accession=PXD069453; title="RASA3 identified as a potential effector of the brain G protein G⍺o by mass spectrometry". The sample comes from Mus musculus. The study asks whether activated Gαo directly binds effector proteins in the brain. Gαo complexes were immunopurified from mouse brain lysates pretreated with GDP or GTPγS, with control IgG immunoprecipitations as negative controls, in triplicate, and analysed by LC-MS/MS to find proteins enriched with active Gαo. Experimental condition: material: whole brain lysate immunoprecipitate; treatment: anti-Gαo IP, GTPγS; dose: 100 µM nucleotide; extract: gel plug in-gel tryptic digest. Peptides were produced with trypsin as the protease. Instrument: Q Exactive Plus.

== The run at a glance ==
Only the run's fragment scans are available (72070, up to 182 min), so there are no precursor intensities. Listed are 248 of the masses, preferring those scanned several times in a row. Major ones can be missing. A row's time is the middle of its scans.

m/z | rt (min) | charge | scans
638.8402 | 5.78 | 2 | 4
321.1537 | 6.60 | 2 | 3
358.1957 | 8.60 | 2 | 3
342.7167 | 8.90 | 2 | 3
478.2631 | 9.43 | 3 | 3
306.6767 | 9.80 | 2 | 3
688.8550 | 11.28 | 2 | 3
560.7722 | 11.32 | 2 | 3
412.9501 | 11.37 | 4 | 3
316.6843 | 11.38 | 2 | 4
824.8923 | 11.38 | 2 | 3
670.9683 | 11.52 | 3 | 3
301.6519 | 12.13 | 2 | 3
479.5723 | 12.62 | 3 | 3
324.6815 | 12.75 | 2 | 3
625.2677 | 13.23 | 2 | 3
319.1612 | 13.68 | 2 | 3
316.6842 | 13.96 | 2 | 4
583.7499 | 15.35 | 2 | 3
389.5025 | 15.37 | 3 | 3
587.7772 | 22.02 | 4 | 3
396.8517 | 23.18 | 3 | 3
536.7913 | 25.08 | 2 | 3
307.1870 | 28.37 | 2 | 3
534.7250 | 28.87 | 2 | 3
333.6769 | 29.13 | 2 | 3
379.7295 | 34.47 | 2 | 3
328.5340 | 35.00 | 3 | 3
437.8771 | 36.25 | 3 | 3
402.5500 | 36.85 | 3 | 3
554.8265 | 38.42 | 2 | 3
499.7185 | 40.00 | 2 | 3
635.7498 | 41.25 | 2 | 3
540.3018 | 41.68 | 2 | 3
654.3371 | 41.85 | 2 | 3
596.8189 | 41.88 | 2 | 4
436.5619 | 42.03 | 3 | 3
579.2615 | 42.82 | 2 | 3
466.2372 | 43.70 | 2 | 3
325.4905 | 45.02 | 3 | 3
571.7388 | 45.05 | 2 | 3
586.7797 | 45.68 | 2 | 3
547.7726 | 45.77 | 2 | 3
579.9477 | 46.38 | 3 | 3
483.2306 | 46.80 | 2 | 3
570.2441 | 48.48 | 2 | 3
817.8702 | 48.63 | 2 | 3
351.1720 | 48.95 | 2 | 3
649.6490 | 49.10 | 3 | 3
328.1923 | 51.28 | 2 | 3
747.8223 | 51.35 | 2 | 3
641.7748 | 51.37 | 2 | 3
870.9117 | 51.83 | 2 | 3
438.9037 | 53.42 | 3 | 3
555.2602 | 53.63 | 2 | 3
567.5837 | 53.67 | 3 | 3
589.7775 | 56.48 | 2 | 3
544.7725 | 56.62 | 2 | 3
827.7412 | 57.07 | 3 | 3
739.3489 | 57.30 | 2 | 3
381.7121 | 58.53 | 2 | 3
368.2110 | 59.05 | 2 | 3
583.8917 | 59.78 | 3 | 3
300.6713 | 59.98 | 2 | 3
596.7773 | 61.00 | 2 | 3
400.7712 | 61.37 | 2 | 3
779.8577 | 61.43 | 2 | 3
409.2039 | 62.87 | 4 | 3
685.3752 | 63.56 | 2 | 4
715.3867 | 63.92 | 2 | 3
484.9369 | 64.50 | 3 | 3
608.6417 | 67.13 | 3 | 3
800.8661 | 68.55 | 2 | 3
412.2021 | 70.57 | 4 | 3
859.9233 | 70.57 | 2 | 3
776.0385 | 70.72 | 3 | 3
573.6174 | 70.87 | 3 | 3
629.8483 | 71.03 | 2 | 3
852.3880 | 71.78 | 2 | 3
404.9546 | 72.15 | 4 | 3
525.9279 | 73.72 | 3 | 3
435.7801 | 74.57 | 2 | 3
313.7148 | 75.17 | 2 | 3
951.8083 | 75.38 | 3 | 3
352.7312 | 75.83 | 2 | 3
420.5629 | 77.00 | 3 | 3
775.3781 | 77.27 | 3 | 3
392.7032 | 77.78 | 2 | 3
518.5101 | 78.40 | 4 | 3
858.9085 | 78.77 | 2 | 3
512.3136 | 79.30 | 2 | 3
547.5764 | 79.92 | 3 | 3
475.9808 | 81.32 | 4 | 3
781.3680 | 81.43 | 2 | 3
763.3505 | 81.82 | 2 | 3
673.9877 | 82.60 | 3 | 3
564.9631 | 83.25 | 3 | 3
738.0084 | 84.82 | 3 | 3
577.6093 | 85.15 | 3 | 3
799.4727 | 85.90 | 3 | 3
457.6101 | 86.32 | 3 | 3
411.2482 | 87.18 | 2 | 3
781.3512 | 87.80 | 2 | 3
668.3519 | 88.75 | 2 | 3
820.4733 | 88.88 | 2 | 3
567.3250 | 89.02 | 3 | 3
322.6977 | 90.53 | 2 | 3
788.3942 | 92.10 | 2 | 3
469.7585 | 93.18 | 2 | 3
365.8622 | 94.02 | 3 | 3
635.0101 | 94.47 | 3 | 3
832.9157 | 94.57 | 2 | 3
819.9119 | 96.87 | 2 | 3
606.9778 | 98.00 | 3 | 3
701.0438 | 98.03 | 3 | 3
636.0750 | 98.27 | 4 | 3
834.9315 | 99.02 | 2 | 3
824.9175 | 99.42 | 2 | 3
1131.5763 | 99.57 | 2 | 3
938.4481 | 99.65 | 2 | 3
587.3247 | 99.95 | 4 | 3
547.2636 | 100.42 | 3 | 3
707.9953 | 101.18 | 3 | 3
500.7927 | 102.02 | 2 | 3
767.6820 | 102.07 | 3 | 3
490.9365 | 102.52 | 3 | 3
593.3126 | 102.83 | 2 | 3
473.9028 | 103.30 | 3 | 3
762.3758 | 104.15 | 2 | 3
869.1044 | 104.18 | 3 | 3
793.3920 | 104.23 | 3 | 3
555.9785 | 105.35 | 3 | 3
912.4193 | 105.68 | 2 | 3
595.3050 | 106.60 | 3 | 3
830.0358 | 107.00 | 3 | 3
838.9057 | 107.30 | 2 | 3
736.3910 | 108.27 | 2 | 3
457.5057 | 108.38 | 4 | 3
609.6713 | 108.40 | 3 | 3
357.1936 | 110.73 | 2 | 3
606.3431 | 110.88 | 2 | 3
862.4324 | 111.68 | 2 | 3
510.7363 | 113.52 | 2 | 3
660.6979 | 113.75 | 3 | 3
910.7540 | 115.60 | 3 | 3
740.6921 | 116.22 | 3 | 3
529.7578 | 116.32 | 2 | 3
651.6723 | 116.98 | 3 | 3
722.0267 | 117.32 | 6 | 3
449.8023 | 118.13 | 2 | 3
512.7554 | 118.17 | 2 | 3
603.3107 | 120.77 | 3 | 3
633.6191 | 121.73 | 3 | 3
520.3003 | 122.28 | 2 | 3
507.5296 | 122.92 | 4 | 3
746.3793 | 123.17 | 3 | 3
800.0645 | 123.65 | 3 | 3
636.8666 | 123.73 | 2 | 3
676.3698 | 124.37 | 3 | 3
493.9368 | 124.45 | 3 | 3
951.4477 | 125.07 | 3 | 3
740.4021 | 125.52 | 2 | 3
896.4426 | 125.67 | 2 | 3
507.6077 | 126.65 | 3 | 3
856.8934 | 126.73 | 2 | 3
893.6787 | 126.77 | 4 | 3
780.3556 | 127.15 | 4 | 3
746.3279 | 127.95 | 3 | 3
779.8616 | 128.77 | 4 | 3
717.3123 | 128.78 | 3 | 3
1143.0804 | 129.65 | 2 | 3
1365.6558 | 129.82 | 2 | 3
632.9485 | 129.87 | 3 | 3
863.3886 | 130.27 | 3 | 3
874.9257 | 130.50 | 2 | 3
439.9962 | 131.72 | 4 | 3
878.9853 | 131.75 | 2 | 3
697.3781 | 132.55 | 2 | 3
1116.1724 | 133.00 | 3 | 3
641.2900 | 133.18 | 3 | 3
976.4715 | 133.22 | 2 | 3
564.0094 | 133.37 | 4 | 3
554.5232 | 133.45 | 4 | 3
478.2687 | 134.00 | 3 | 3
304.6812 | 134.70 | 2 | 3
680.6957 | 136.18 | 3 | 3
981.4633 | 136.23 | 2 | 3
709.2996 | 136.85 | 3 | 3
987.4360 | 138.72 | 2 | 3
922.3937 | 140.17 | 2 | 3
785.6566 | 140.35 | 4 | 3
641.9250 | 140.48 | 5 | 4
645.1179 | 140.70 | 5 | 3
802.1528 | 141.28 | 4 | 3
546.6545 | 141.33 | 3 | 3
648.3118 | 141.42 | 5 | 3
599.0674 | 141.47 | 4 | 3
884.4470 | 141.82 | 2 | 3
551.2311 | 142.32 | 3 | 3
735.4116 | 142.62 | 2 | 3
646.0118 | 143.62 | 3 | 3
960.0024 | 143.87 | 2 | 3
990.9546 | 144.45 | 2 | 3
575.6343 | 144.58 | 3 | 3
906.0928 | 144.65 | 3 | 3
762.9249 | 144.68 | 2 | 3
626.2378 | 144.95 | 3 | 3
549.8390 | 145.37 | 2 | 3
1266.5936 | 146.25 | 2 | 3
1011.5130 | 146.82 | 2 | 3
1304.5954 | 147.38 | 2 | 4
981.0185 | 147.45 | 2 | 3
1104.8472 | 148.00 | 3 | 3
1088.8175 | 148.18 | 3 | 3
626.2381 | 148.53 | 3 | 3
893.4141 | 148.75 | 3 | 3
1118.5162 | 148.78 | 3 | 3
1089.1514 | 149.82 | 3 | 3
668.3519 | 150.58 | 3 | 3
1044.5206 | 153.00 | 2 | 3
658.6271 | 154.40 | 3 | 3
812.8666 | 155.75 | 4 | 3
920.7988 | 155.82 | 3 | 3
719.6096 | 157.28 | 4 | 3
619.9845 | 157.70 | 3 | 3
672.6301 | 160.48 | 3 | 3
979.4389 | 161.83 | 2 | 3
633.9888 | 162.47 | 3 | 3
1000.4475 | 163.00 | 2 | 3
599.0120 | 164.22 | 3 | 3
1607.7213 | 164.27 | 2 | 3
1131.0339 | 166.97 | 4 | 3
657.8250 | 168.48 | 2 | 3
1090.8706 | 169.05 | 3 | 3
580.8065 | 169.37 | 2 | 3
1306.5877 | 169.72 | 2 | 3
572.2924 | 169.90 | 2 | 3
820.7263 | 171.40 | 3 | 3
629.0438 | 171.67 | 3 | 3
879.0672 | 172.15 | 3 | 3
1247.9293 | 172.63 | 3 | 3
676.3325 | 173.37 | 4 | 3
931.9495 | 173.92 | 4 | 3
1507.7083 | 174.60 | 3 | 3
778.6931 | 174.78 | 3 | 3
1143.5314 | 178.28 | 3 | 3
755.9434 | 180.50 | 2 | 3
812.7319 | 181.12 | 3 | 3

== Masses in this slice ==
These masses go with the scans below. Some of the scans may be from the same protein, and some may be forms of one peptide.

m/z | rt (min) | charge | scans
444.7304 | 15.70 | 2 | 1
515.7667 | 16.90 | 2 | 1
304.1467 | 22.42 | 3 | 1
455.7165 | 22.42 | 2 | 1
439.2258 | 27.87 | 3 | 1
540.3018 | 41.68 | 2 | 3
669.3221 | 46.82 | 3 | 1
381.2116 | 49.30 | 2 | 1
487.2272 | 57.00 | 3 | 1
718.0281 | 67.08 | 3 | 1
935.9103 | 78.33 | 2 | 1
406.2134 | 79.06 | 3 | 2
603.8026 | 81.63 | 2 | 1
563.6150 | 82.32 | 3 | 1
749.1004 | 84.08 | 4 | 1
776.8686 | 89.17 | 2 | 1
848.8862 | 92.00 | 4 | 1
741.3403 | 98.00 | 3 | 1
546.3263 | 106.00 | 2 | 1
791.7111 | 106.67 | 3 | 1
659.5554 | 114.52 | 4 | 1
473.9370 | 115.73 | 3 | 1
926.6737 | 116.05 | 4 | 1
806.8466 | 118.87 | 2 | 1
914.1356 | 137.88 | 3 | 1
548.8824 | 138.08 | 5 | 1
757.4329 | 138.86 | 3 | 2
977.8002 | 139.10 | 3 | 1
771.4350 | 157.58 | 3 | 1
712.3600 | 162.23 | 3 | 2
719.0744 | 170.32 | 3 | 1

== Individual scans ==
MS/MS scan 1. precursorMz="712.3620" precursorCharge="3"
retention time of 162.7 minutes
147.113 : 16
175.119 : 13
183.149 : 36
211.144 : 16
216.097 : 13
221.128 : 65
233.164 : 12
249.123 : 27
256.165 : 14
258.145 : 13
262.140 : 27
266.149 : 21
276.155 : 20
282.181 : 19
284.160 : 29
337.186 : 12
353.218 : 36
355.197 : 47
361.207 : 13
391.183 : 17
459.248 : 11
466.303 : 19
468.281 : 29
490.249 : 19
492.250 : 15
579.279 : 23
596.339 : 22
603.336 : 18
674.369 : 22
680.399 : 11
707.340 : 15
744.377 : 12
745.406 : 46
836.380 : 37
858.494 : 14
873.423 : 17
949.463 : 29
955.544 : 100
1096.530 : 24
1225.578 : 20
Top candidate: (ac)-LQALQSQVEFLEQSMVDK
Est. probability: 85%
Source protein: Unconventional myosin-XVIIIa (Myo18a, Q9JMH9)
Matched peaks: y1+ (147.113) | internal QS (216.097) | a2+ (256.165) | y2+ (262.140) | b2-H2O+ (266.149) | b2+ (284.160) | b3-H2O+ (337.186) | b3+ (355.197) | y3+ (361.207) | b4+ (468.281) | y4+ (492.250) | y5+ (579.279) | b5+ (596.339) | y6+ (707.340) | y7+ (836.380) | y8+ (949.463) | y9+ (1096.530) | y10+ (1225.578)

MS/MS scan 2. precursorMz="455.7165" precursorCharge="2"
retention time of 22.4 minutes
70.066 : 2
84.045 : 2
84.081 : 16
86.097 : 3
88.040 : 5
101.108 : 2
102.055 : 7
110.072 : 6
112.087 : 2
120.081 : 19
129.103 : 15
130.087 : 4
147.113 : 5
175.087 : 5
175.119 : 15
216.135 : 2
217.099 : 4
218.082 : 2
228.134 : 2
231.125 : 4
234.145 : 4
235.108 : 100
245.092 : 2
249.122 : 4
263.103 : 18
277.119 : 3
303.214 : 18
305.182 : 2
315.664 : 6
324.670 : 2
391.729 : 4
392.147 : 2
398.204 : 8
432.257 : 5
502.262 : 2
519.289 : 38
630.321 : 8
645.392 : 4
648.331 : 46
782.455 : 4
Top candidate: DFESEKR
Est. probability: 99%
Source protein: Unconventional myosin-XVIIIa (Myo18a, Q9JMH9)
Matched peaks: imm E-H2O (84.045) | imm K-NH3 (84.081) | a1+ (88.040) | imm K (101.108) | imm E (102.055) | imm R-NH3 (112.087) | imm F (120.081) | y1+ (175.119) | a2+ (235.108) | b2-H2O+ (245.092) | internal FE-CO (249.122) | b2+ (263.103) | internal FE (277.119) | y2+ (303.214) | y5-H2O++ (315.664) | y5++ (324.670) | b3+ (392.147) | y6++ (398.204) | y3+ (432.257) | y4-NH3+ (502.262) | y4+ (519.289) | y5-H2O+ (630.321) | y5+ (648.331)

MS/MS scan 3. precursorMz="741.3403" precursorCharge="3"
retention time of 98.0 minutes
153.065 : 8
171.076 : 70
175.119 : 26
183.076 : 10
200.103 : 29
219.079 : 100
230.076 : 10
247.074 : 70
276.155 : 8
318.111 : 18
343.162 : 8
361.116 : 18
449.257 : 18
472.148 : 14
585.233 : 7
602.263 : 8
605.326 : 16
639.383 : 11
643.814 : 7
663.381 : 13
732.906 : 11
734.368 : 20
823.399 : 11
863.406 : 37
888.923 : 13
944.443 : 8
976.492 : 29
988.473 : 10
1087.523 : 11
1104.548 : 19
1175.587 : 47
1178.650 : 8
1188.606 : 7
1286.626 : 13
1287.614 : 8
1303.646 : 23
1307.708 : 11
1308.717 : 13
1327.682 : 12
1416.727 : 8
Top candidate: DMAQMNDLQAQIEESNKEK
Est. probability: 99%
Source protein: Unconventional myosin-XVIIIa (Myo18a, Q9JMH9)
Matched peaks: internal AQ (200.103) | a2+ (219.079) | internal ND (230.076) | b2+ (247.074) | y2+ (276.155) | b3+ (318.111) | internal NDL (343.162) | internal MND (361.116) | y5+ (605.326) | y11-NH3++ (643.814) | y6+ (734.368) | y14++ (823.399) | y7+ (863.406) | y15++ (888.923) | y16-NH3++ (944.443) | y8+ (976.492) | y17++ (988.473) | y9-NH3+ (1087.523) | y9+ (1104.548) | y10+ (1175.587) | y11-NH3+ (1286.626) | y11+ (1303.646) | y12+ (1416.727)

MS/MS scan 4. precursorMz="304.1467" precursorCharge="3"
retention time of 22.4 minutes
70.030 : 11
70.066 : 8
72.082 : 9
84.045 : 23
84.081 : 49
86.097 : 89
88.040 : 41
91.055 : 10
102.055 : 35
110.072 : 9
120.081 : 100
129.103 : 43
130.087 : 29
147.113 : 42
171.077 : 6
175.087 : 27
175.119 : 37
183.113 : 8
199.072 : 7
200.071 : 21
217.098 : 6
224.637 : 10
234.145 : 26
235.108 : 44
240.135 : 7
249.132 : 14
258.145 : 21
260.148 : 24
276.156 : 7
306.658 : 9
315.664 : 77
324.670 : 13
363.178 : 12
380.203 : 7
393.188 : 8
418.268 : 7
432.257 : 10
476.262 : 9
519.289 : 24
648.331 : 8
The same neutral mass as scan 2, at another charge and at about the same time. The peaks in common include scan 2's y1+, y3+, y4+, y5+ and y5++.
Top candidate: DFESEKR
Est. probability: 98%
Source protein: Unconventional myosin-XVIIIa (Myo18a, Q9JMH9)
Matched peaks: imm E-H2O (84.045) | imm K-NH3 (84.081) | a1+ (88.040) | imm E (102.055) | imm F (120.081) | y1+ (175.119) | a2+ (235.108) | y4++ (260.148) | y5-H2O++ (315.664) | y5++ (324.670) | y3+ (432.257) | y4+ (519.289) | y5+ (648.331)

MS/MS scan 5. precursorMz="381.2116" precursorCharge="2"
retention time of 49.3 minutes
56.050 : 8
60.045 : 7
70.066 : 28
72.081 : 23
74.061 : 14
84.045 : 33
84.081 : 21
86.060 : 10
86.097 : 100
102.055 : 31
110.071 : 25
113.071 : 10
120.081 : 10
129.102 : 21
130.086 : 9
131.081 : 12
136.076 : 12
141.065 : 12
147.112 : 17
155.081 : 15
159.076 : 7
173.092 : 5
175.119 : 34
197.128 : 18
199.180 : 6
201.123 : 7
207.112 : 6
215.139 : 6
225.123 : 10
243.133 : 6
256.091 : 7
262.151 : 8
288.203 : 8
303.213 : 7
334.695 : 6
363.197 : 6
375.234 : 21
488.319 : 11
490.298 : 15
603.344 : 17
Top candidate: GTDLLSR
Est. probability: 70%
Other contenders: TGDLISR, 20%
Matched peaks, taking the likeliest candidate: imm S (60.045) | imm T (74.061) | imm L/I (86.097) | a2+ (131.081) | b2-H2O+ (141.065) | b2+ (159.076) | y1+ (175.119) | b3-H2O+ (256.091) | y2+ (262.151) | y3+ (375.234) | y4+ (488.319) | y5+ (603.344)

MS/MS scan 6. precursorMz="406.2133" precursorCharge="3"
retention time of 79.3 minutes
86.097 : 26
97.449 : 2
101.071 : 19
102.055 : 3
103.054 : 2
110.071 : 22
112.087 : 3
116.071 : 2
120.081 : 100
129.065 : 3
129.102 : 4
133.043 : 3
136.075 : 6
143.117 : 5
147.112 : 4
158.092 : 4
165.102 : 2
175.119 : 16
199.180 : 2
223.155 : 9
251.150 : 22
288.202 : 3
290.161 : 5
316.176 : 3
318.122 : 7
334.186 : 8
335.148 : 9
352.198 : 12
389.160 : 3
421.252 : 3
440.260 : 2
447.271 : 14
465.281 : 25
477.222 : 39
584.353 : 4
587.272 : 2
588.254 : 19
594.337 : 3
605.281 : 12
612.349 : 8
Top candidate: HLTLFQAAC(cam)R
Est. probability: 99%
Source protein: Unconventional myosin-XVIIIa (Myo18a, Q9JMH9)
Matched peaks: imm L/I (86.097) | imm Q (101.071) | imm H (110.071) | imm R-NH3 (112.087) | imm F (120.081) | imm C(cam) (133.043) | y1-NH3+ (158.092) | y1+ (175.119) | a2+ (223.155) | b2+ (251.150) | y2-NH3+ (318.122) | b3-H2O+ (334.186) | y2+ (335.148) | b3+ (352.198) | y3-NH3+ (389.160) | b4-H2O+ (447.271) | b4+ (465.281) | y4+ (477.222) | a5+ (584.353) | y5-NH3+ (588.254) | b5-H2O+ (594.337) | y5+ (605.281) | b5+ (612.349)

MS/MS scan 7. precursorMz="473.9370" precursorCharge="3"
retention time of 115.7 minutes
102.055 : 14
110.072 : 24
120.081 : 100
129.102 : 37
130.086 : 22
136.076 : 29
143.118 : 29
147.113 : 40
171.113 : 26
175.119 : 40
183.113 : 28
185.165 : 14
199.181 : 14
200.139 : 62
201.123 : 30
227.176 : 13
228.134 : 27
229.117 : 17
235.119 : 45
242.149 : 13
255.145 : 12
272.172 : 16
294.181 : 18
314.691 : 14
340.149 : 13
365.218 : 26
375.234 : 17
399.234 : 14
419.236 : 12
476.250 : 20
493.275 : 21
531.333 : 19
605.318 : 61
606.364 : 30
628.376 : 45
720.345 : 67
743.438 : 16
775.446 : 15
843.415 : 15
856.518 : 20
Top candidate: unassigned

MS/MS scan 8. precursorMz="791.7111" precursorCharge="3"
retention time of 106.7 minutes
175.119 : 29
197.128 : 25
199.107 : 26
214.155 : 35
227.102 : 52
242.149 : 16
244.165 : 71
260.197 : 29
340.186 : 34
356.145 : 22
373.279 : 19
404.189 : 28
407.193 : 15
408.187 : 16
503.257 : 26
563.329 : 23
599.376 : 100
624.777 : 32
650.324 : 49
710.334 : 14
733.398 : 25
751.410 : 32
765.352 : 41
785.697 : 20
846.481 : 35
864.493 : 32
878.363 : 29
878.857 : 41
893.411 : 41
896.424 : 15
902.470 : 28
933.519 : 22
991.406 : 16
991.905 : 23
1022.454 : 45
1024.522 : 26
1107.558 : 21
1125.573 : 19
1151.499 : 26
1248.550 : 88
Top candidate: ALGAHLTSIC(cam)TPEEQDFVNDR
Est. probability: 99%
Source protein: Brevican core protein (Bcan, Q61361)
Matched peaks: y1+ (175.119) | internal TP (199.107) | a3+ (214.155) | internal PE (227.102) | b3+ (242.149) | internal PEE (356.145) | y3+ (404.189) | y4+ (503.257) | b6+ (563.329) | y10++ (624.777) | y5+ (650.324) | b8-H2O+ (733.398) | b8+ (751.410) | y6+ (765.352) | b9-H2O+ (846.481) | b9+ (864.493) | y7+ (893.411) | y8+ (1022.454) | b10+ (1024.522) | b11-H2O+ (1107.558) | b11+ (1125.573) | y9+ (1151.499) | y10+ (1248.550)

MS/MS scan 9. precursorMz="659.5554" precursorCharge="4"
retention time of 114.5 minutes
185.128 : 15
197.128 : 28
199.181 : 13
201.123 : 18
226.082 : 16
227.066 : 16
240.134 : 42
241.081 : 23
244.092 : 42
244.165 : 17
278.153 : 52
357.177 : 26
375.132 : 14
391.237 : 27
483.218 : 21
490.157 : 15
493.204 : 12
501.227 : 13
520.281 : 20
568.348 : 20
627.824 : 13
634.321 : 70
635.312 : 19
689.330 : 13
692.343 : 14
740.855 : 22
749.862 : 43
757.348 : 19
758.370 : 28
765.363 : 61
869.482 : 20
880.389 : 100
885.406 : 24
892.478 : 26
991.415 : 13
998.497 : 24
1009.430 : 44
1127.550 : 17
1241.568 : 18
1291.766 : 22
Top candidate: EKNEIQNRLEEDQEDMNELMK
Est. probability: 99%
Source protein: Unconventional myosin-XVIIIa (Myo18a, Q9JMH9)
Matched peaks: internal NE-H2O (226.082) | b2-H2O+ (240.134) | internal NE (244.092) | y2+ (278.153) | internal NEI (357.177) | internal MNE (375.132) | y3+ (391.237) | b4-H2O+ (483.218) | internal EDMN (490.157) | b4+ (501.227) | y4+ (520.281) | b10++ (627.824) | y5+ (634.321) | b11++ (692.343) | b12-H2O++ (740.855) | b12++ (749.862) | y6+ (765.363) | y7+ (880.389) | y8-H2O+ (991.415) | y8+ (1009.430)

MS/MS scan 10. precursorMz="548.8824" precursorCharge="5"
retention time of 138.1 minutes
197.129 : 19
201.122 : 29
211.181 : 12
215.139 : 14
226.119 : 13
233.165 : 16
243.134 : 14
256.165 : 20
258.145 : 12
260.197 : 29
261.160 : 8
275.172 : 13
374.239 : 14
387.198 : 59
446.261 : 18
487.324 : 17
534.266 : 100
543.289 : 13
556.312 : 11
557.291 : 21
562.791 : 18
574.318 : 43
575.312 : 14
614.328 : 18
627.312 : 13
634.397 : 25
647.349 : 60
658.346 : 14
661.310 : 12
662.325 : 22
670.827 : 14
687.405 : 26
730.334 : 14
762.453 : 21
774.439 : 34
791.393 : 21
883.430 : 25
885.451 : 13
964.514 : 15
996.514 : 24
Top candidate: KKHELEMDLESLEAANQSLQADLK
Est. probability: 90%
Source protein: Unconventional myosin-XVIIIa (Myo18a, Q9JMH9)
Matched peaks: y2+ (260.197) | y4+ (446.261) | y5-H2O+ (556.312) | y5-NH3+ (557.291) | b9++ (562.791) | y5+ (574.318) | b10++ (627.312) | b11++ (670.827) | y6+ (687.405) | y7+ (774.439)

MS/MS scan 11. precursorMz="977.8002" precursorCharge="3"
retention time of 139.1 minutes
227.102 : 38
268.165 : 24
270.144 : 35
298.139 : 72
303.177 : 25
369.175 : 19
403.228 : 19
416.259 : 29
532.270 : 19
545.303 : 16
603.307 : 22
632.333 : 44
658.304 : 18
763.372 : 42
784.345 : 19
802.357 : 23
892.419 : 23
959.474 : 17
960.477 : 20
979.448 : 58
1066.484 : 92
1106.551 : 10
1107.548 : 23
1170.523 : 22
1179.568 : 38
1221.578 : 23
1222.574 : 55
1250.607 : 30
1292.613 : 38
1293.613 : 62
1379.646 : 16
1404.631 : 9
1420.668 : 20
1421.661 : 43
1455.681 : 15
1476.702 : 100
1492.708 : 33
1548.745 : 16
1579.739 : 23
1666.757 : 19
Top candidate: AEAESGLGSPTSTPVAPEALSSEMSELGAR
Est. probability: 90%
Source protein: Calmodulin-regulated spectrin-associated protein 3 (Camsap3, Q80VC9)
Matched peaks: internal PE (227.102) | internal PVA (268.165) | internal APE (298.139) | y3+ (303.177) | internal APEA (369.175) | y4+ (416.259) | y5+ (545.303) | y6+ (632.333) | b7+ (658.304) | y7+ (763.372) | b9-H2O+ (784.345) | b9+ (802.357) | y8+ (892.419) | y9+ (979.448) | y10+ (1066.484) | b13-H2O+ (1170.523) | y11+ (1179.568) | y12+ (1250.607) | y13+ (1379.646) | y29-H2O++ (1421.661) | b16+ (1455.681) | y14+ (1476.702)

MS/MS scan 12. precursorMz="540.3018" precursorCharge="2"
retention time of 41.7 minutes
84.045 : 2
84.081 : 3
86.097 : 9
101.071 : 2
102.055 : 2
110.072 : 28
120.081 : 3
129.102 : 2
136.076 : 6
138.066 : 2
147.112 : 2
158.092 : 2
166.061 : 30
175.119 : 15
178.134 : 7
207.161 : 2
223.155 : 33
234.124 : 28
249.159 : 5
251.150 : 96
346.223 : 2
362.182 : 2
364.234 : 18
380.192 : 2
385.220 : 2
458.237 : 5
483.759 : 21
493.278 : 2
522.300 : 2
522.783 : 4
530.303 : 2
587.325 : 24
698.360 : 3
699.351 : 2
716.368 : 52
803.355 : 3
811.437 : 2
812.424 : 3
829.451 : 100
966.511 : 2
Top candidate: LHLEGQQVR
Est. probability: 99%
Source protein: Unconventional myosin-XVIIIa (Myo18a, Q9JMH9)
Matched peaks: imm E-H2O (84.045) | imm L/I (86.097) | imm Q (101.071) | imm E (102.055) | imm H (110.072) | y1-NH3+ (158.092) | y1+ (175.119) | a2+ (223.155) | b2+ (251.150) | b3-H2O+ (346.223) | internal HLE-H2O (362.182) | b3+ (364.234) | internal HLE (380.192) | y3-NH3+ (385.220) | y8++ (483.759) | b4+ (493.278) | y4+ (530.303) | y5+ (587.325) | y6-H2O+ (698.360) | y6+ (716.368) | y7-H2O+ (811.437) | y7-NH3+ (812.424) | y7+ (829.451) | y8+ (966.511)

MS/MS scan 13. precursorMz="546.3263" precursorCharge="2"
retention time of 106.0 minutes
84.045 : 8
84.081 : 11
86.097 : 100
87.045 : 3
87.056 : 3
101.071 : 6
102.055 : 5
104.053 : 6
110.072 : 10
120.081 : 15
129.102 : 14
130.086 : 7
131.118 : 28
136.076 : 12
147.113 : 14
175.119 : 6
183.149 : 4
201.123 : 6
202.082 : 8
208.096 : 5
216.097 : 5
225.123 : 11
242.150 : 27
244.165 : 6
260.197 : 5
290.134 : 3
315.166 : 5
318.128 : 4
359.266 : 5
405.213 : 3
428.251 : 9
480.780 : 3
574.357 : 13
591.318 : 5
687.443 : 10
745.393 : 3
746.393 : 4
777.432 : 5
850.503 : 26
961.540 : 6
Top candidate: LQYLSQVLK
Est. probability: 99%
Source protein: Cholesterol 24-hydroxylase (Cyp46a1, Q9WVK8)
Matched peaks: imm Q-NH3 (84.045) | imm K-NH3 (84.081) | imm L/I (86.097) | imm Q (101.071) | y1-H2O+ (129.102) | y1-NH3+ (130.086) | imm Y (136.076) | y1+ (147.113) | internal LS (201.123) | internal SQ (216.097) | b2-NH3+ (225.123) | b2+ (242.150) | y4++ (244.165) | y2+ (260.197) | internal SQV (315.166) | y3+ (359.266) | b3+ (405.213) | internal LSQV (428.251) | y8-H2O++ (480.780) | y5+ (574.357) | y6+ (687.443) | y7+ (850.503) | y8-NH3+ (961.540)

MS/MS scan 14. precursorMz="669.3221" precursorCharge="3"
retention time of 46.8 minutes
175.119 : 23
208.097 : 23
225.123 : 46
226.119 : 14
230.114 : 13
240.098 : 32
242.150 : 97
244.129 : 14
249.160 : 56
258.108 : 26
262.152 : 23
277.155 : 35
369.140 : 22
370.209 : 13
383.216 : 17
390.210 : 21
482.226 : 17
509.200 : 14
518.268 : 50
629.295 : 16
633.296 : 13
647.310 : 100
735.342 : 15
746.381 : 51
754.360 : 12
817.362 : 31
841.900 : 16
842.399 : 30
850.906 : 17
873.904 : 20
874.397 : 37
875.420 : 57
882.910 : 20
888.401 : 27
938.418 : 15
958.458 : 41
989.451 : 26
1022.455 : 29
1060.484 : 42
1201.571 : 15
Top candidate: LQQELEDKM(ox)EVEQQSR
Est. probability: 99%
Source protein: Unconventional myosin-XVIIIa (Myo18a, Q9JMH9)
Matched peaks: y1+ (175.119) | b2-NH3+ (225.123) | internal QE-CO (230.114) | internal QE-H2O (240.098) | b2+ (242.150) | internal DK (244.129) | internal QE (258.108) | y2+ (262.152) | b3+ (370.209) | y3+ (390.210) | b4-NH3+ (482.226) | y4+ (518.268) | y5-H2O+ (629.295) | y10++ (633.296) | y5+ (647.310) | y6+ (746.381) | y12++ (754.360) | y14-CH4SO++ (850.906) | y14-H2O++ (873.904) | y14-NH3++ (874.397) | y7+ (875.420) | y14++ (882.910) | y15-NH3++ (938.418) | y8-CH4SO+ (958.458) | y8+ (1022.455)
Probable co-eluting peptide: YLATASTMDHAR [z=2] - b2+ (277.155) | y3+ (383.216) | y7+ (817.362) | y8+ (888.401) | y9+ (989.451) | y10+ (1060.484)

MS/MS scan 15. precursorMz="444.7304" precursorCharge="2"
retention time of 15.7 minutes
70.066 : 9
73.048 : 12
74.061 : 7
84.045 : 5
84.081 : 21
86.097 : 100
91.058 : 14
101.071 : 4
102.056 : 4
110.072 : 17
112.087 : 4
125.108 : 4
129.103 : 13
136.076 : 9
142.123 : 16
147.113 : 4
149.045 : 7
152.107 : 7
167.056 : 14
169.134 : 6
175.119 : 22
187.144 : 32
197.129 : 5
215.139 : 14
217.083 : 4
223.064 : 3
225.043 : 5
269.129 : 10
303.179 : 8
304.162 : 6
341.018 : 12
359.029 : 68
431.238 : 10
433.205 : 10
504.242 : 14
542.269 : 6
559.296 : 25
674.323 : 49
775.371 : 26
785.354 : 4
Top candidate: LTDQQQR
Est. probability: 99%
Source protein: Calmodulin-regulated spectrin-associated protein 3 (Camsap3, Q80VC9)
Matched peaks: imm T (74.061) | imm Q-NH3 (84.045) | imm L/I (86.097) | imm Q (101.071) | imm R-NH3 (112.087) | y1+ (175.119) | a2+ (187.144) | b2-H2O+ (197.129) | b2+ (215.139) | internal TD (217.083) | y2+ (303.179) | y3+ (431.238) | y4-NH3+ (542.269) | y4+ (559.296) | y5+ (674.323) | y6+ (775.371)

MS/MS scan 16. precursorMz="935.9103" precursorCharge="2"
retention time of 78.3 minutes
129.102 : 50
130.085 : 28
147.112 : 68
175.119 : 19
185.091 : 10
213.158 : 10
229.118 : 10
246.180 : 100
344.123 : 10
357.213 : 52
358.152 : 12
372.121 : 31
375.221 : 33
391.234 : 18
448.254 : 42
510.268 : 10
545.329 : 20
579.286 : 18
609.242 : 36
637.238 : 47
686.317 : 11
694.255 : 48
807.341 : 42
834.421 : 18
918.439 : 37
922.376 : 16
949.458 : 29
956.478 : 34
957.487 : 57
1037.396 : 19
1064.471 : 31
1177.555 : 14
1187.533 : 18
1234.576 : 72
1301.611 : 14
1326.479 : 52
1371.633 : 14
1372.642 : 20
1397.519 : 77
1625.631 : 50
Top candidate: C(pyrocam)EVQHGIDDSSDAVEVK
Est. probability: 70%
Source protein: Brevican core protein (Bcan, Q61361), if the peptide is right
Matched peaks: y1-H2O+ (129.102) | y1-NH3+ (130.085) | y1+ (147.112) | internal EV (229.118) | y2+ (246.180) | a3+ (344.123) | y3-H2O+ (357.213) | b3+ (372.121) | y3+ (375.221) | y5+ (545.329) | a5+ (609.242) | b5+ (637.238) | y13++ (686.317) | b6+ (694.255) | b7+ (807.341) | y8+ (834.421) | b8+ (922.376) | b9+ (1037.396) | y10+ (1064.471) | y11+ (1177.555) | y12+ (1234.576) | b12+ (1326.479) | y13+ (1371.633) | y13+ isotope (1372.642) | b13+ (1397.519) | b15+ (1625.631)

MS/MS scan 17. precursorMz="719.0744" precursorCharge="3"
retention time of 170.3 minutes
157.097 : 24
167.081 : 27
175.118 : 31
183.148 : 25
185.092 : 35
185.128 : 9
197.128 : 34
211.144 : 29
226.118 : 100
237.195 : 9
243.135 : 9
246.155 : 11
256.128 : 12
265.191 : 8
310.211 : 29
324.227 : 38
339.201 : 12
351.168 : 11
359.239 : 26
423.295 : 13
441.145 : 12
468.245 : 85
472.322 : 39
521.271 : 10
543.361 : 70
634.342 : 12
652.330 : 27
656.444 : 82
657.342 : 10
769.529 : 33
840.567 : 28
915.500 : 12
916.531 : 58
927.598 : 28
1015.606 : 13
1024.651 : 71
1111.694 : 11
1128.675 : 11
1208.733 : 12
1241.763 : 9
Top candidate: (pyro)-QALPQLEPSPSPSALLALLAR
Est. probability: 99%
Source protein: Calmodulin-regulated spectrin-associated protein 3 (Camsap3, Q80VC9)
Matched peaks: internal PS-CO (157.097) | internal PS-H2O (167.081) | y1+ (175.118) | internal LP-CO (183.148) | internal PS (185.092) | internal AL (185.128) | internal LP (211.144) | internal PQ (226.118) | internal LE (243.135) | y2+ (246.155) | internal PSA (256.128) | internal LPQ (339.201) | y3+ (359.239) | internal PQLE (468.245) | y4+ (472.322) | b5+ (521.271) | y5+ (543.361) | internal PQLEPS (652.330) | y6+ (656.444) | y7+ (769.529) | y8+ (840.567) | y9+ (927.598) | y10+ (1024.651) | y12+ (1208.733)

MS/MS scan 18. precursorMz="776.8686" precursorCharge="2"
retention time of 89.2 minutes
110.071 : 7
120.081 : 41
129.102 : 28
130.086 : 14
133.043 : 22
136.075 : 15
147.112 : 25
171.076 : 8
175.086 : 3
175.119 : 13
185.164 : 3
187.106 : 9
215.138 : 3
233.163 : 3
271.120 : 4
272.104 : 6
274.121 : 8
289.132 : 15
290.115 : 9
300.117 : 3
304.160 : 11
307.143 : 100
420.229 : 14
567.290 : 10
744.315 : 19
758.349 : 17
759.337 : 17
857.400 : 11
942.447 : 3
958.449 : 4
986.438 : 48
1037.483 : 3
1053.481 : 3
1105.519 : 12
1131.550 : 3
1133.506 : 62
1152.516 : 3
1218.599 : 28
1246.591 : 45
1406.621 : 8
Top candidate: DVEREDIEFIC(cam)K
Est. probability: 99%
Source protein: T-complex protein 1 subunit delta (Cct4, P80315)
Matched peaks: imm F (120.081) | y1-H2O+ (129.102) | y1-NH3+ (130.086) | imm C(cam) (133.043) | y1+ (147.112) | a2+ (187.106) | internal IC(cam) (274.121) | y2-H2O+ (289.132) | y2-NH3+ (290.115) | y2+ (307.143) | y3+ (420.229) | y4+ (567.290) | b6+ (744.315) | b7+ (857.400) | a8+ (958.449) | b8+ (986.438) | y8+ (1053.481) | a9+ (1105.519) | b9+ (1133.506) | a10+ (1218.599) | b10+ (1246.591) | b11+ (1406.621)

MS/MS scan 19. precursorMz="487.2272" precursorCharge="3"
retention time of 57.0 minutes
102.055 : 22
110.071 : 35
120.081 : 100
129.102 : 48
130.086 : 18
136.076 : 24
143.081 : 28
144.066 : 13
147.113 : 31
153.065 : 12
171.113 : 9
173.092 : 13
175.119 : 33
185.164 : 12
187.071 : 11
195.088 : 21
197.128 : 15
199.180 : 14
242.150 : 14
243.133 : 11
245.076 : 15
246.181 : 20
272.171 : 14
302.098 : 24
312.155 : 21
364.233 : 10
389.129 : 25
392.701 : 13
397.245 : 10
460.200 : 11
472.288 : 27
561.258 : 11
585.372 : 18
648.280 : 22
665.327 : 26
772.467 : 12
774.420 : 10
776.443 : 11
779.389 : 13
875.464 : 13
Top candidate: DAYDM(ox)AKLLC(cam)DK as its M+1 isotope
Est. probability: 25%
Other contenders: (+26)-LGDLQADSDESQR, 10%
Matched peaks, taking the likeliest candidate: y1-H2O+ (129.102) | y1-NH3+ (130.086) | imm Y (136.076) | y1+ (147.113) | b2+ (187.071) | b11-NH3++ (648.280) | y6+ (776.443)

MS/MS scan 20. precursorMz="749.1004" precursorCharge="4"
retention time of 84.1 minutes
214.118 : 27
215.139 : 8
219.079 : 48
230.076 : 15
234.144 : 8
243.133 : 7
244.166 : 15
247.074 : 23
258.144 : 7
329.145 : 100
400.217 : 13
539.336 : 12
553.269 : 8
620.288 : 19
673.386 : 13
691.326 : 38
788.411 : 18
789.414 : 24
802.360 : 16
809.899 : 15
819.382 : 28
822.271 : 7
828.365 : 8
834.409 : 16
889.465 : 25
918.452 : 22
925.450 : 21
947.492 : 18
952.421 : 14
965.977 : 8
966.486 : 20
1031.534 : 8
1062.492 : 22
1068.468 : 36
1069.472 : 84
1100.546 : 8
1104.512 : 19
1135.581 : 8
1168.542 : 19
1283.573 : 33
Top candidate: DMAQM(ox)NDLQAQIEESNKEKQELQEK
Est. probability: 55%
Source protein: Unconventional myosin-XVIIIa (Myo18a, Q9JMH9), if the peptide is right
Matched peaks: a2+ (219.079) | b2+ (247.074) | y2-H2O+ (258.144) | y13++ (809.899) | b7+ (822.271) | y16++ (965.977) | y8+ (1031.534)

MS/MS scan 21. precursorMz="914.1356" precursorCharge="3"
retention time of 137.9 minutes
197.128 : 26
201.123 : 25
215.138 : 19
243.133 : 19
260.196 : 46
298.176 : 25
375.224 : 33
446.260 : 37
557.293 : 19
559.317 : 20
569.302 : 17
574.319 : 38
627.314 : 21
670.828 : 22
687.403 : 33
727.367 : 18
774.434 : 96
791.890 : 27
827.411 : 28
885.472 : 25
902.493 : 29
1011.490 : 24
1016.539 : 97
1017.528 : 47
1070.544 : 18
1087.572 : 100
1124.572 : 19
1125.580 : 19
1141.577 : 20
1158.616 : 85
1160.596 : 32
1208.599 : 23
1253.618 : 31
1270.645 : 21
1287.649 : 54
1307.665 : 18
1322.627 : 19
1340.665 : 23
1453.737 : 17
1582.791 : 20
The same neutral mass as scan 10, at another charge and at about the same time. Recurring here: that scan's b10++, b11++, y2+, y4+, y5+, y6+ and y7+.
Top candidate: KKHELEMDLESLEAANQSLQADLK
Est. probability: 99%
Source protein: Unconventional myosin-XVIIIa (Myo18a, Q9JMH9)
Matched peaks: internal SL (201.123) | internal EL-CO (215.138) | internal EL (243.133) | y2+ (260.196) | y3+ (375.224) | y4+ (446.260) | y5-NH3+ (557.293) | y5+ (574.319) | b10++ (627.314) | b11++ (670.828) | y6+ (687.403) | b12++ (727.367) | y7+ (774.434) | b13++ (791.890) | b14++ (827.411) | y8-NH3+ (885.472) | y8+ (902.493) | b8+ (1011.490) | y9+ (1016.539) | y10-NH3+ (1070.544) | y10+ (1087.572) | b9+ (1124.572) | b9+ isotope (1125.580) | y11-NH3+ (1141.577) | y11+ (1158.616) | b10+ (1253.618) | y12+ (1287.649) | b11-H2O+ (1322.627) | b11+ (1340.665) | b12+ (1453.737) | b13+ (1582.791)

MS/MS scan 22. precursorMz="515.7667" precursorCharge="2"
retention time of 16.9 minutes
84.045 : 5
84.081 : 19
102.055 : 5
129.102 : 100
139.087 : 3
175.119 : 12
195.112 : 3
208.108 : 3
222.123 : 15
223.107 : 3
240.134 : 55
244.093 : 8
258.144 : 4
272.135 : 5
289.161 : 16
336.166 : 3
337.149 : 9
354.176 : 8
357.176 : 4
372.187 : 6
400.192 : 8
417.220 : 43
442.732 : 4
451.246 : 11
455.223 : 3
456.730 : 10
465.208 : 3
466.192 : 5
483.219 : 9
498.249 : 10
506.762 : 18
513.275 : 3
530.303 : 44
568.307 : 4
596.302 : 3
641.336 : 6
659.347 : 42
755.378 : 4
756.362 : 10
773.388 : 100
Top candidate: EKNEIQNR
Est. probability: 99%
Source protein: Unconventional myosin-XVIIIa (Myo18a, Q9JMH9)
Matched peaks: imm E-H2O (84.045) | imm K-NH3 (84.081) | a1+ (102.055) | y1+ (175.119) | b2-H2O+ (240.134) | internal NE (244.093) | b2+ (258.144) | y2-NH3+ (272.135) | y2+ (289.161) | b3-H2O+ (354.176) | internal NEI (357.176) | b3+ (372.187) | y3-NH3+ (400.192) | y3+ (417.220) | y7-NH3++ (442.732) | y7++ (451.246) | b4-H2O+ (483.219) | precursor-H2O++ (506.762) | y4-NH3+ (513.275) | y4+ (530.303) | b5-H2O+ (596.302) | y5-H2O+ (641.336) | y5+ (659.347) | y6-H2O+ (755.378) | y6-NH3+ (756.362) | y6+ (773.388)

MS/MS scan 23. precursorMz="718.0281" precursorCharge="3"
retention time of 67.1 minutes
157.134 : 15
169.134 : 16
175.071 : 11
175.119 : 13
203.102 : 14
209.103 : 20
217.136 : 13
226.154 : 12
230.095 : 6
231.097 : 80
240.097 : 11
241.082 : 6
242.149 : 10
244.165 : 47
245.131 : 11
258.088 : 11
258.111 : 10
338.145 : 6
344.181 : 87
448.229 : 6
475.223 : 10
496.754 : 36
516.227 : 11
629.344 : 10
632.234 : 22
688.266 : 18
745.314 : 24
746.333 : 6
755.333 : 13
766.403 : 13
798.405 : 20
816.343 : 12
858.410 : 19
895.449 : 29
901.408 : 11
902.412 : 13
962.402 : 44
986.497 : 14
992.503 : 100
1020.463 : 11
Top candidate: SSPC(cam)STGEILKPPPPSEGSPK
Est. probability: 90%
Source protein: Calmodulin-regulated spectrin-associated protein 3 (Camsap3, Q80VC9)
Matched peaks: b2+ (175.071) | y2-H2O+ (226.154) | y2+ (244.165) | y9++ (448.229) | y10++ (496.754) | internal PC(cam)STGE (632.234) | y8+ (798.405) | y9+ (895.449) | y10+ (992.503)

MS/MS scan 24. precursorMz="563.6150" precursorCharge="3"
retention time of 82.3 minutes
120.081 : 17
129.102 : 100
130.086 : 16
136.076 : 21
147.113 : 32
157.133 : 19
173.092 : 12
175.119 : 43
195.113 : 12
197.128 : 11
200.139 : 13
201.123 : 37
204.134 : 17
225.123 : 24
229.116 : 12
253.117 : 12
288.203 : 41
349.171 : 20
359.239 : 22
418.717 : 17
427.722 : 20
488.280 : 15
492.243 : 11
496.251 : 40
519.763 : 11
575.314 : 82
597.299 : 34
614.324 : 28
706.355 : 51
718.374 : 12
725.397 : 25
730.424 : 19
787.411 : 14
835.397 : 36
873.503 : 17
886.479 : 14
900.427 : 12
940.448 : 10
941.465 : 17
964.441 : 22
Top candidate: (pyro)-QLRDTKEEMSELAR
Est. probability: 99%
Source protein: Unconventional myosin-XVIIIa (Myo18a, Q9JMH9)
Matched peaks: y1+ (175.119) | a2+ (197.128) | b2+ (225.123) | y3+ (359.239) | b7-H2O++ (418.717) | b7++ (427.722) | y4+ (488.280) | b8++ (492.243) | b4+ (496.251) | y5+ (575.314) | b5+ (597.299) | y6+ (706.355) | b6+ (725.397) | y7+ (835.397) | y8+ (964.441)

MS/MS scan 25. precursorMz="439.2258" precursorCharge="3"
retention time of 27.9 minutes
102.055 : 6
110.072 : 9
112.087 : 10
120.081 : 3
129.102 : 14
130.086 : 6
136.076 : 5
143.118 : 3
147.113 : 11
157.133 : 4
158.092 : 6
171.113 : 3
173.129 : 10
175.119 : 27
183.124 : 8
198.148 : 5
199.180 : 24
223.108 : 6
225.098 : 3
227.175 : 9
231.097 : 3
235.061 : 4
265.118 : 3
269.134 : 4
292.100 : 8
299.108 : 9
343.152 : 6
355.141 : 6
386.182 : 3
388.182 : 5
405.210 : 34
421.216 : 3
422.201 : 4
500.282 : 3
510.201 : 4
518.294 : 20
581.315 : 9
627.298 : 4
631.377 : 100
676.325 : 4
Top candidate: unidentified

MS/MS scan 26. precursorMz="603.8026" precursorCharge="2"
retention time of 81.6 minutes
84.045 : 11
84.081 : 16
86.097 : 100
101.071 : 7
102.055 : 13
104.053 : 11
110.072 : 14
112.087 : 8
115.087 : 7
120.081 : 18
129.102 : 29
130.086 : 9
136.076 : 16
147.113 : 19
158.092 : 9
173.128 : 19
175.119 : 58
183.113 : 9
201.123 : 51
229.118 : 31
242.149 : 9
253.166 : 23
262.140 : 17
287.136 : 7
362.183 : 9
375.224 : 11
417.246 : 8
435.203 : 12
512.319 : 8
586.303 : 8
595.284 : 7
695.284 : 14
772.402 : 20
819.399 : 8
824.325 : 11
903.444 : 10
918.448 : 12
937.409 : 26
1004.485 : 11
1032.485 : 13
Top candidate: LRLEMEMER
Est. probability: 99%
Source protein: Unconventional myosin-XVIIIa (Myo18a, Q9JMH9)
Matched peaks: imm E-H2O (84.045) | imm L/I (86.097) | imm E (102.055) | imm M (104.053) | imm R-NH3 (112.087) | y1-NH3+ (158.092) | y1+ (175.119) | b2-NH3+ (253.166) | y2-NH3+ (287.136) | y3+ (435.203) | b4+ (512.319) | precursor-NH3++ (595.284) | y5+ (695.284) | b6+ (772.402) | y6+ (824.325) | b7+ (903.444) | y7+ (937.409) | a8+ (1004.485) | b8+ (1032.485)

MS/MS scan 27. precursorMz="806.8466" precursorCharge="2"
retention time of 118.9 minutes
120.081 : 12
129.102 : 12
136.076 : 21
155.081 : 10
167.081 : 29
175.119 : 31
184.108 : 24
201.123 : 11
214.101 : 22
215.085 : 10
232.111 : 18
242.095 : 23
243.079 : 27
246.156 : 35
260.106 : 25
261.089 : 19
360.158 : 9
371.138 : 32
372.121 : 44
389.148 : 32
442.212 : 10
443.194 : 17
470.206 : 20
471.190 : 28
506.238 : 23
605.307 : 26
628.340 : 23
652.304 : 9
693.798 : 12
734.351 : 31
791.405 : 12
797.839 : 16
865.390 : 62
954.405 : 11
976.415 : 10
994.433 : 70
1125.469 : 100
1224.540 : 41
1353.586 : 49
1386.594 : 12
Top candidate: QMEVMEMEVMEAR
Est. probability: 99%
Source protein: Unconventional myosin-XVIIIa (Myo18a, Q9JMH9)
Matched peaks: y1+ (175.119) | a2+ (232.111) | b2-H2O+ (242.095) | b2-NH3+ (243.079) | y2+ (246.156) | b2+ (260.106) | internal ME (261.089) | internal MEV (360.158) | b3-H2O+ (371.138) | b3-NH3+ (372.121) | b3+ (389.148) | b4-H2O+ (470.206) | b4-NH3+ (471.190) | y4+ (506.238) | y5+ (605.307) | y6+ (734.351) | precursor-H2O++ (797.839) | y7+ (865.390) | y8-H2O+ (976.415) | y8+ (994.433) | y9+ (1125.469) | y10+ (1224.540) | y11+ (1353.586)

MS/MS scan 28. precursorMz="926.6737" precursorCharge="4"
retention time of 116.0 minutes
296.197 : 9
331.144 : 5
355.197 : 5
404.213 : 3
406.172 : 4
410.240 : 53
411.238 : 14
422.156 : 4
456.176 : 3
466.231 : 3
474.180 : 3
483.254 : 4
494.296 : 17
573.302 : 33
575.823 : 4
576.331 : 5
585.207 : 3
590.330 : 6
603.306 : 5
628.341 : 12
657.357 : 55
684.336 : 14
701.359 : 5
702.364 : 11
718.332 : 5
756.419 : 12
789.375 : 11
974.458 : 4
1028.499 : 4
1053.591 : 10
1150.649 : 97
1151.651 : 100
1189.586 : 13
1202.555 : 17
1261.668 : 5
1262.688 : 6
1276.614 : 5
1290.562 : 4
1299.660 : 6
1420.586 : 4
Top candidate: no reliable match

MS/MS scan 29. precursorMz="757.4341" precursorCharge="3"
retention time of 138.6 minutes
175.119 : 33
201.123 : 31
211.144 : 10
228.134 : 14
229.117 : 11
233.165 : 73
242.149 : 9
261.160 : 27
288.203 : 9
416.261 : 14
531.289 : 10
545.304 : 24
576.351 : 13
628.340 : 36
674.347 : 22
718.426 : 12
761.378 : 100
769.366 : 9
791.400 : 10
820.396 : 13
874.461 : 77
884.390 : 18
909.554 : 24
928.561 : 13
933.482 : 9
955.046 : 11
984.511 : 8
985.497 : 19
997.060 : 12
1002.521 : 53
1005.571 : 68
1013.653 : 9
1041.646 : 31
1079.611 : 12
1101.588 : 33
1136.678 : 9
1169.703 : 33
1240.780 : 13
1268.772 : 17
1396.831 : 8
Top candidate: LFTTVRPLIQVQLSEEQIR
Est. probability: 99%
Source protein: Unconventional myosin-XVIIIa (Myo18a, Q9JMH9)
Matched peaks: y1+ (175.119) | internal TV (201.123) | internal PL (211.144) | internal QV (228.134) | a2+ (233.165) | internal IQ (242.149) | b2+ (261.160) | y2+ (288.203) | y3+ (416.261) | y4+ (545.304) | b10-H2O++ (576.351) | y5+ (674.347) | b6+ (718.426) | y6+ (761.378) | y7+ (874.461) | b8+ (928.561) | y16++ (955.046) | y8-H2O+ (984.511) | y8-NH3+ (985.497) | y17-NH3++ (997.060) | y8+ (1002.521) | y17++ (1005.571) | a9+ (1013.653) | b9+ (1041.646) | y9+ (1101.588) | b10+ (1169.703) | a11+ (1240.780) | b11+ (1268.772) | b12+ (1396.831)

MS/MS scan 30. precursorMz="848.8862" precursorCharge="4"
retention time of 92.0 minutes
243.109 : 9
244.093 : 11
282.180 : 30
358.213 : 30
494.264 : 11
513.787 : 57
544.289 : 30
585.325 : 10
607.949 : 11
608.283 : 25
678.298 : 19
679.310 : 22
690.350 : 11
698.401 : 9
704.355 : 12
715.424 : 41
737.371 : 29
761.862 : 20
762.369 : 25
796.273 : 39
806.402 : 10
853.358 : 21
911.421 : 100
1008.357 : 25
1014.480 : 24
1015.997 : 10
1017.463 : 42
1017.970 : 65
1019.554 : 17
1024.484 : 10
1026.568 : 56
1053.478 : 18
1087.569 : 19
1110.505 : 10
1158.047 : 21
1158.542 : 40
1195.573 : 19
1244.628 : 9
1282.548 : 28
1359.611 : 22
Top candidate: SSS(ph)PTSHWKPLAPDPSDDEHDPVDSISRPR
Est. probability: 55%
Other contenders: SS(ph)SPTSHWKPLAPDPSDDEHDPVDSISRPR, 15%; SSSPTS(ph)HWKPLAPDPSDDEHDPVDSISRPR, 10%; S(ph)SSPTSHWKPLAPDPSDDEHDPVDSISRPR, 10%
Source protein: Unconventional myosin-XVIIIa (Myo18a, Q9JMH9)
Matched peaks, taking the likeliest candidate: b3-H3PO4+ (244.093) | internal PLA (282.180) | y6++ (358.213) | internal PLAPD (494.264) | y9++ (513.787) | y16+++ (607.949) | y12++ (704.355) | y6+ (715.424) | internal PTSHWK (737.371) | y13++ (761.862) | y13++ isotope (762.369) | y16++ (911.421) | y18++ (1017.463) | y18++ isotope (1017.970) | y9+ (1026.568) | y21++ (1158.047) | y21++ isotope (1158.542) | b12+ (1359.611)

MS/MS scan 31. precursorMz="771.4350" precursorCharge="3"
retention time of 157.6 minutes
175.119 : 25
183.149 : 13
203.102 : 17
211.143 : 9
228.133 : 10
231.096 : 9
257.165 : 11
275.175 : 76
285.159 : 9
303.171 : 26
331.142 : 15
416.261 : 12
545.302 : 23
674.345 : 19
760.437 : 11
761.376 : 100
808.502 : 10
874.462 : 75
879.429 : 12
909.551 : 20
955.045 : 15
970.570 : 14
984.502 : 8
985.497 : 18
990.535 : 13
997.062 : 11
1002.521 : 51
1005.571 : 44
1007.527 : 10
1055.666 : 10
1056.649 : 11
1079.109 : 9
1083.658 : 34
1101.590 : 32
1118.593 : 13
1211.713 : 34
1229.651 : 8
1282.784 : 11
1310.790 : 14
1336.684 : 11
Compared with scan 29, this peptide measures about 42.00 Da heavier. Shared peaks include scan 29's y4+, y5+, y6+, y7+, y8+, y9+, y16++ and y17++. Moved by the same mass: that scan's b2+ to 303.171, b6+ to 760.437, b8+ to 970.570, b9+ to 1083.658, b10+ to 1211.713.
Top candidate: (ac)-LFTTVRPLIQVQLSEEQIR
Est. probability: 75%
Source protein: Unconventional myosin-XVIIIa (Myo18a, Q9JMH9), if the peptide is right
Matched peaks: y1+ (175.119) | internal PL-CO (183.149) | internal TT (203.102) | internal PL (211.143) | internal QV (228.133) | a2+ (275.175) | b2-H2O+ (285.159) | b2+ (303.171) | y3+ (416.261) | y4+ (545.302) | y5+ (674.345) | b6+ (760.437) | y6+ (761.376) | y7+ (874.462) | y16++ (955.045) | b8+ (970.570) | y8-H2O+ (984.502) | y8-NH3+ (985.497) | y17-NH3++ (997.062) | y8+ (1002.521) | y17++ (1005.571) | a9+ (1055.666) | y18++ (1079.109) | b9+ (1083.658) | y9+ (1101.590) | b10+ (1211.713) | y10+ (1229.651) | a11+ (1282.784) | b11+ (1310.790)

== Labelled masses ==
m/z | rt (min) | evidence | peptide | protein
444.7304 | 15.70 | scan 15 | LTDQQQR | Camsap3
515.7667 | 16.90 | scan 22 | EKNEIQNR | Myo18a
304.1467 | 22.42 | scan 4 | DFESEKR | Myo18a
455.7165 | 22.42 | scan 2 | DFESEKR | Myo18a
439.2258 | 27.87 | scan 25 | unassigned | -
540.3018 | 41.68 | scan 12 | LHLEGQQVR | Myo18a
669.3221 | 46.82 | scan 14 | LQQELEDKM(ox)EVEQQSR | Myo18a
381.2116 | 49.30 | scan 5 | GTDLLSR (uncertain) | -
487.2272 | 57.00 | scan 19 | DAYDM(ox)AKLLC(cam)DK as its M+1 isotope (only a guess) | -
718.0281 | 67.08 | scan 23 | SSPC(cam)STGEILKPPPPSEGSPK | Camsap3
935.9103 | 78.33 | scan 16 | C(pyrocam)EVQHGIDDSSDAVEVK (uncertain) | Bcan, if the peptide is right
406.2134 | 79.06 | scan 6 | HLTLFQAAC(cam)R | Myo18a
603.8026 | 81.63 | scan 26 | LRLEMEMER | Myo18a
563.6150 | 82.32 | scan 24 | (pyro)-QLRDTKEEMSELAR | Myo18a
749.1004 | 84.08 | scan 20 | DMAQM(ox)NDLQAQIEESNKEKQELQEK (uncertain) | Myo18a, if the peptide is right
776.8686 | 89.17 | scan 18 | DVEREDIEFIC(cam)K | Cct4
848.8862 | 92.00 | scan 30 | SSS(ph)PTSHWKPLAPDPSDDEHDPVDSISRPR (site uncertain) | Myo18a
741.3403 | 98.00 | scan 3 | DMAQMNDLQAQIEESNKEK | Myo18a
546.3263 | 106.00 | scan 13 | LQYLSQVLK | Cyp46a1
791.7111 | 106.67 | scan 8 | ALGAHLTSIC(cam)TPEEQDFVNDR | Bcan
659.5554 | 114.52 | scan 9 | EKNEIQNRLEEDQEDMNELMK | Myo18a
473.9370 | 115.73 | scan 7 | unassigned | -
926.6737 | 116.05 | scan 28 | unassigned | -
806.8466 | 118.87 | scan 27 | QMEVMEMEVMEAR | Myo18a
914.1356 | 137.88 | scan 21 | KKHELEMDLESLEAANQSLQADLK | Myo18a
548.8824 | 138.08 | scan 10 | KKHELEMDLESLEAANQSLQADLK | Myo18a
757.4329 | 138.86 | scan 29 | LFTTVRPLIQVQLSEEQIR | Myo18a
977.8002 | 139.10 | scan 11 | AEAESGLGSPTSTPVAPEALSSEMSELGAR | Camsap3
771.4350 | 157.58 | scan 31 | (ac)-LFTTVRPLIQVQLSEEQIR (uncertain) | Myo18a, if the peptide is right
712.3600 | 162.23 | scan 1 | (ac)-LQALQSQVEFLEQSMVDK | Myo18a
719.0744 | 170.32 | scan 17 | (pyro)-QALPQLEPSPSPSALLALLAR | Camsap3

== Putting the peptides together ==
- Scans 1, 2, 3, 4, 6, 9, 10, 12, 14, 21, 22, 24, 26, 27, 29 and 30: 14 peptides of Unconventional myosin-XVIIIa (Myo18a, Q9JMH9). These scans cover residues 1187-1196, 1235-1253, 1335-1347, 1385-1400, 1440-1448, 1569-1577, 1643-1649, 1736-1756, 1768-1786, 1793-1810, 1875-1888, 1896-1919 and 2001-2030 of its 2050 residues. Scans 20 and 31 may belong here too.
- Scans 11, 15, 17 and 23: 4 peptides of Calmodulin-regulated spectrin-associated protein 3 (Camsap3, Q80VC9). These scans cover residues 90-110, 530-550, 578-607 and 718-724 of its 1252 residues.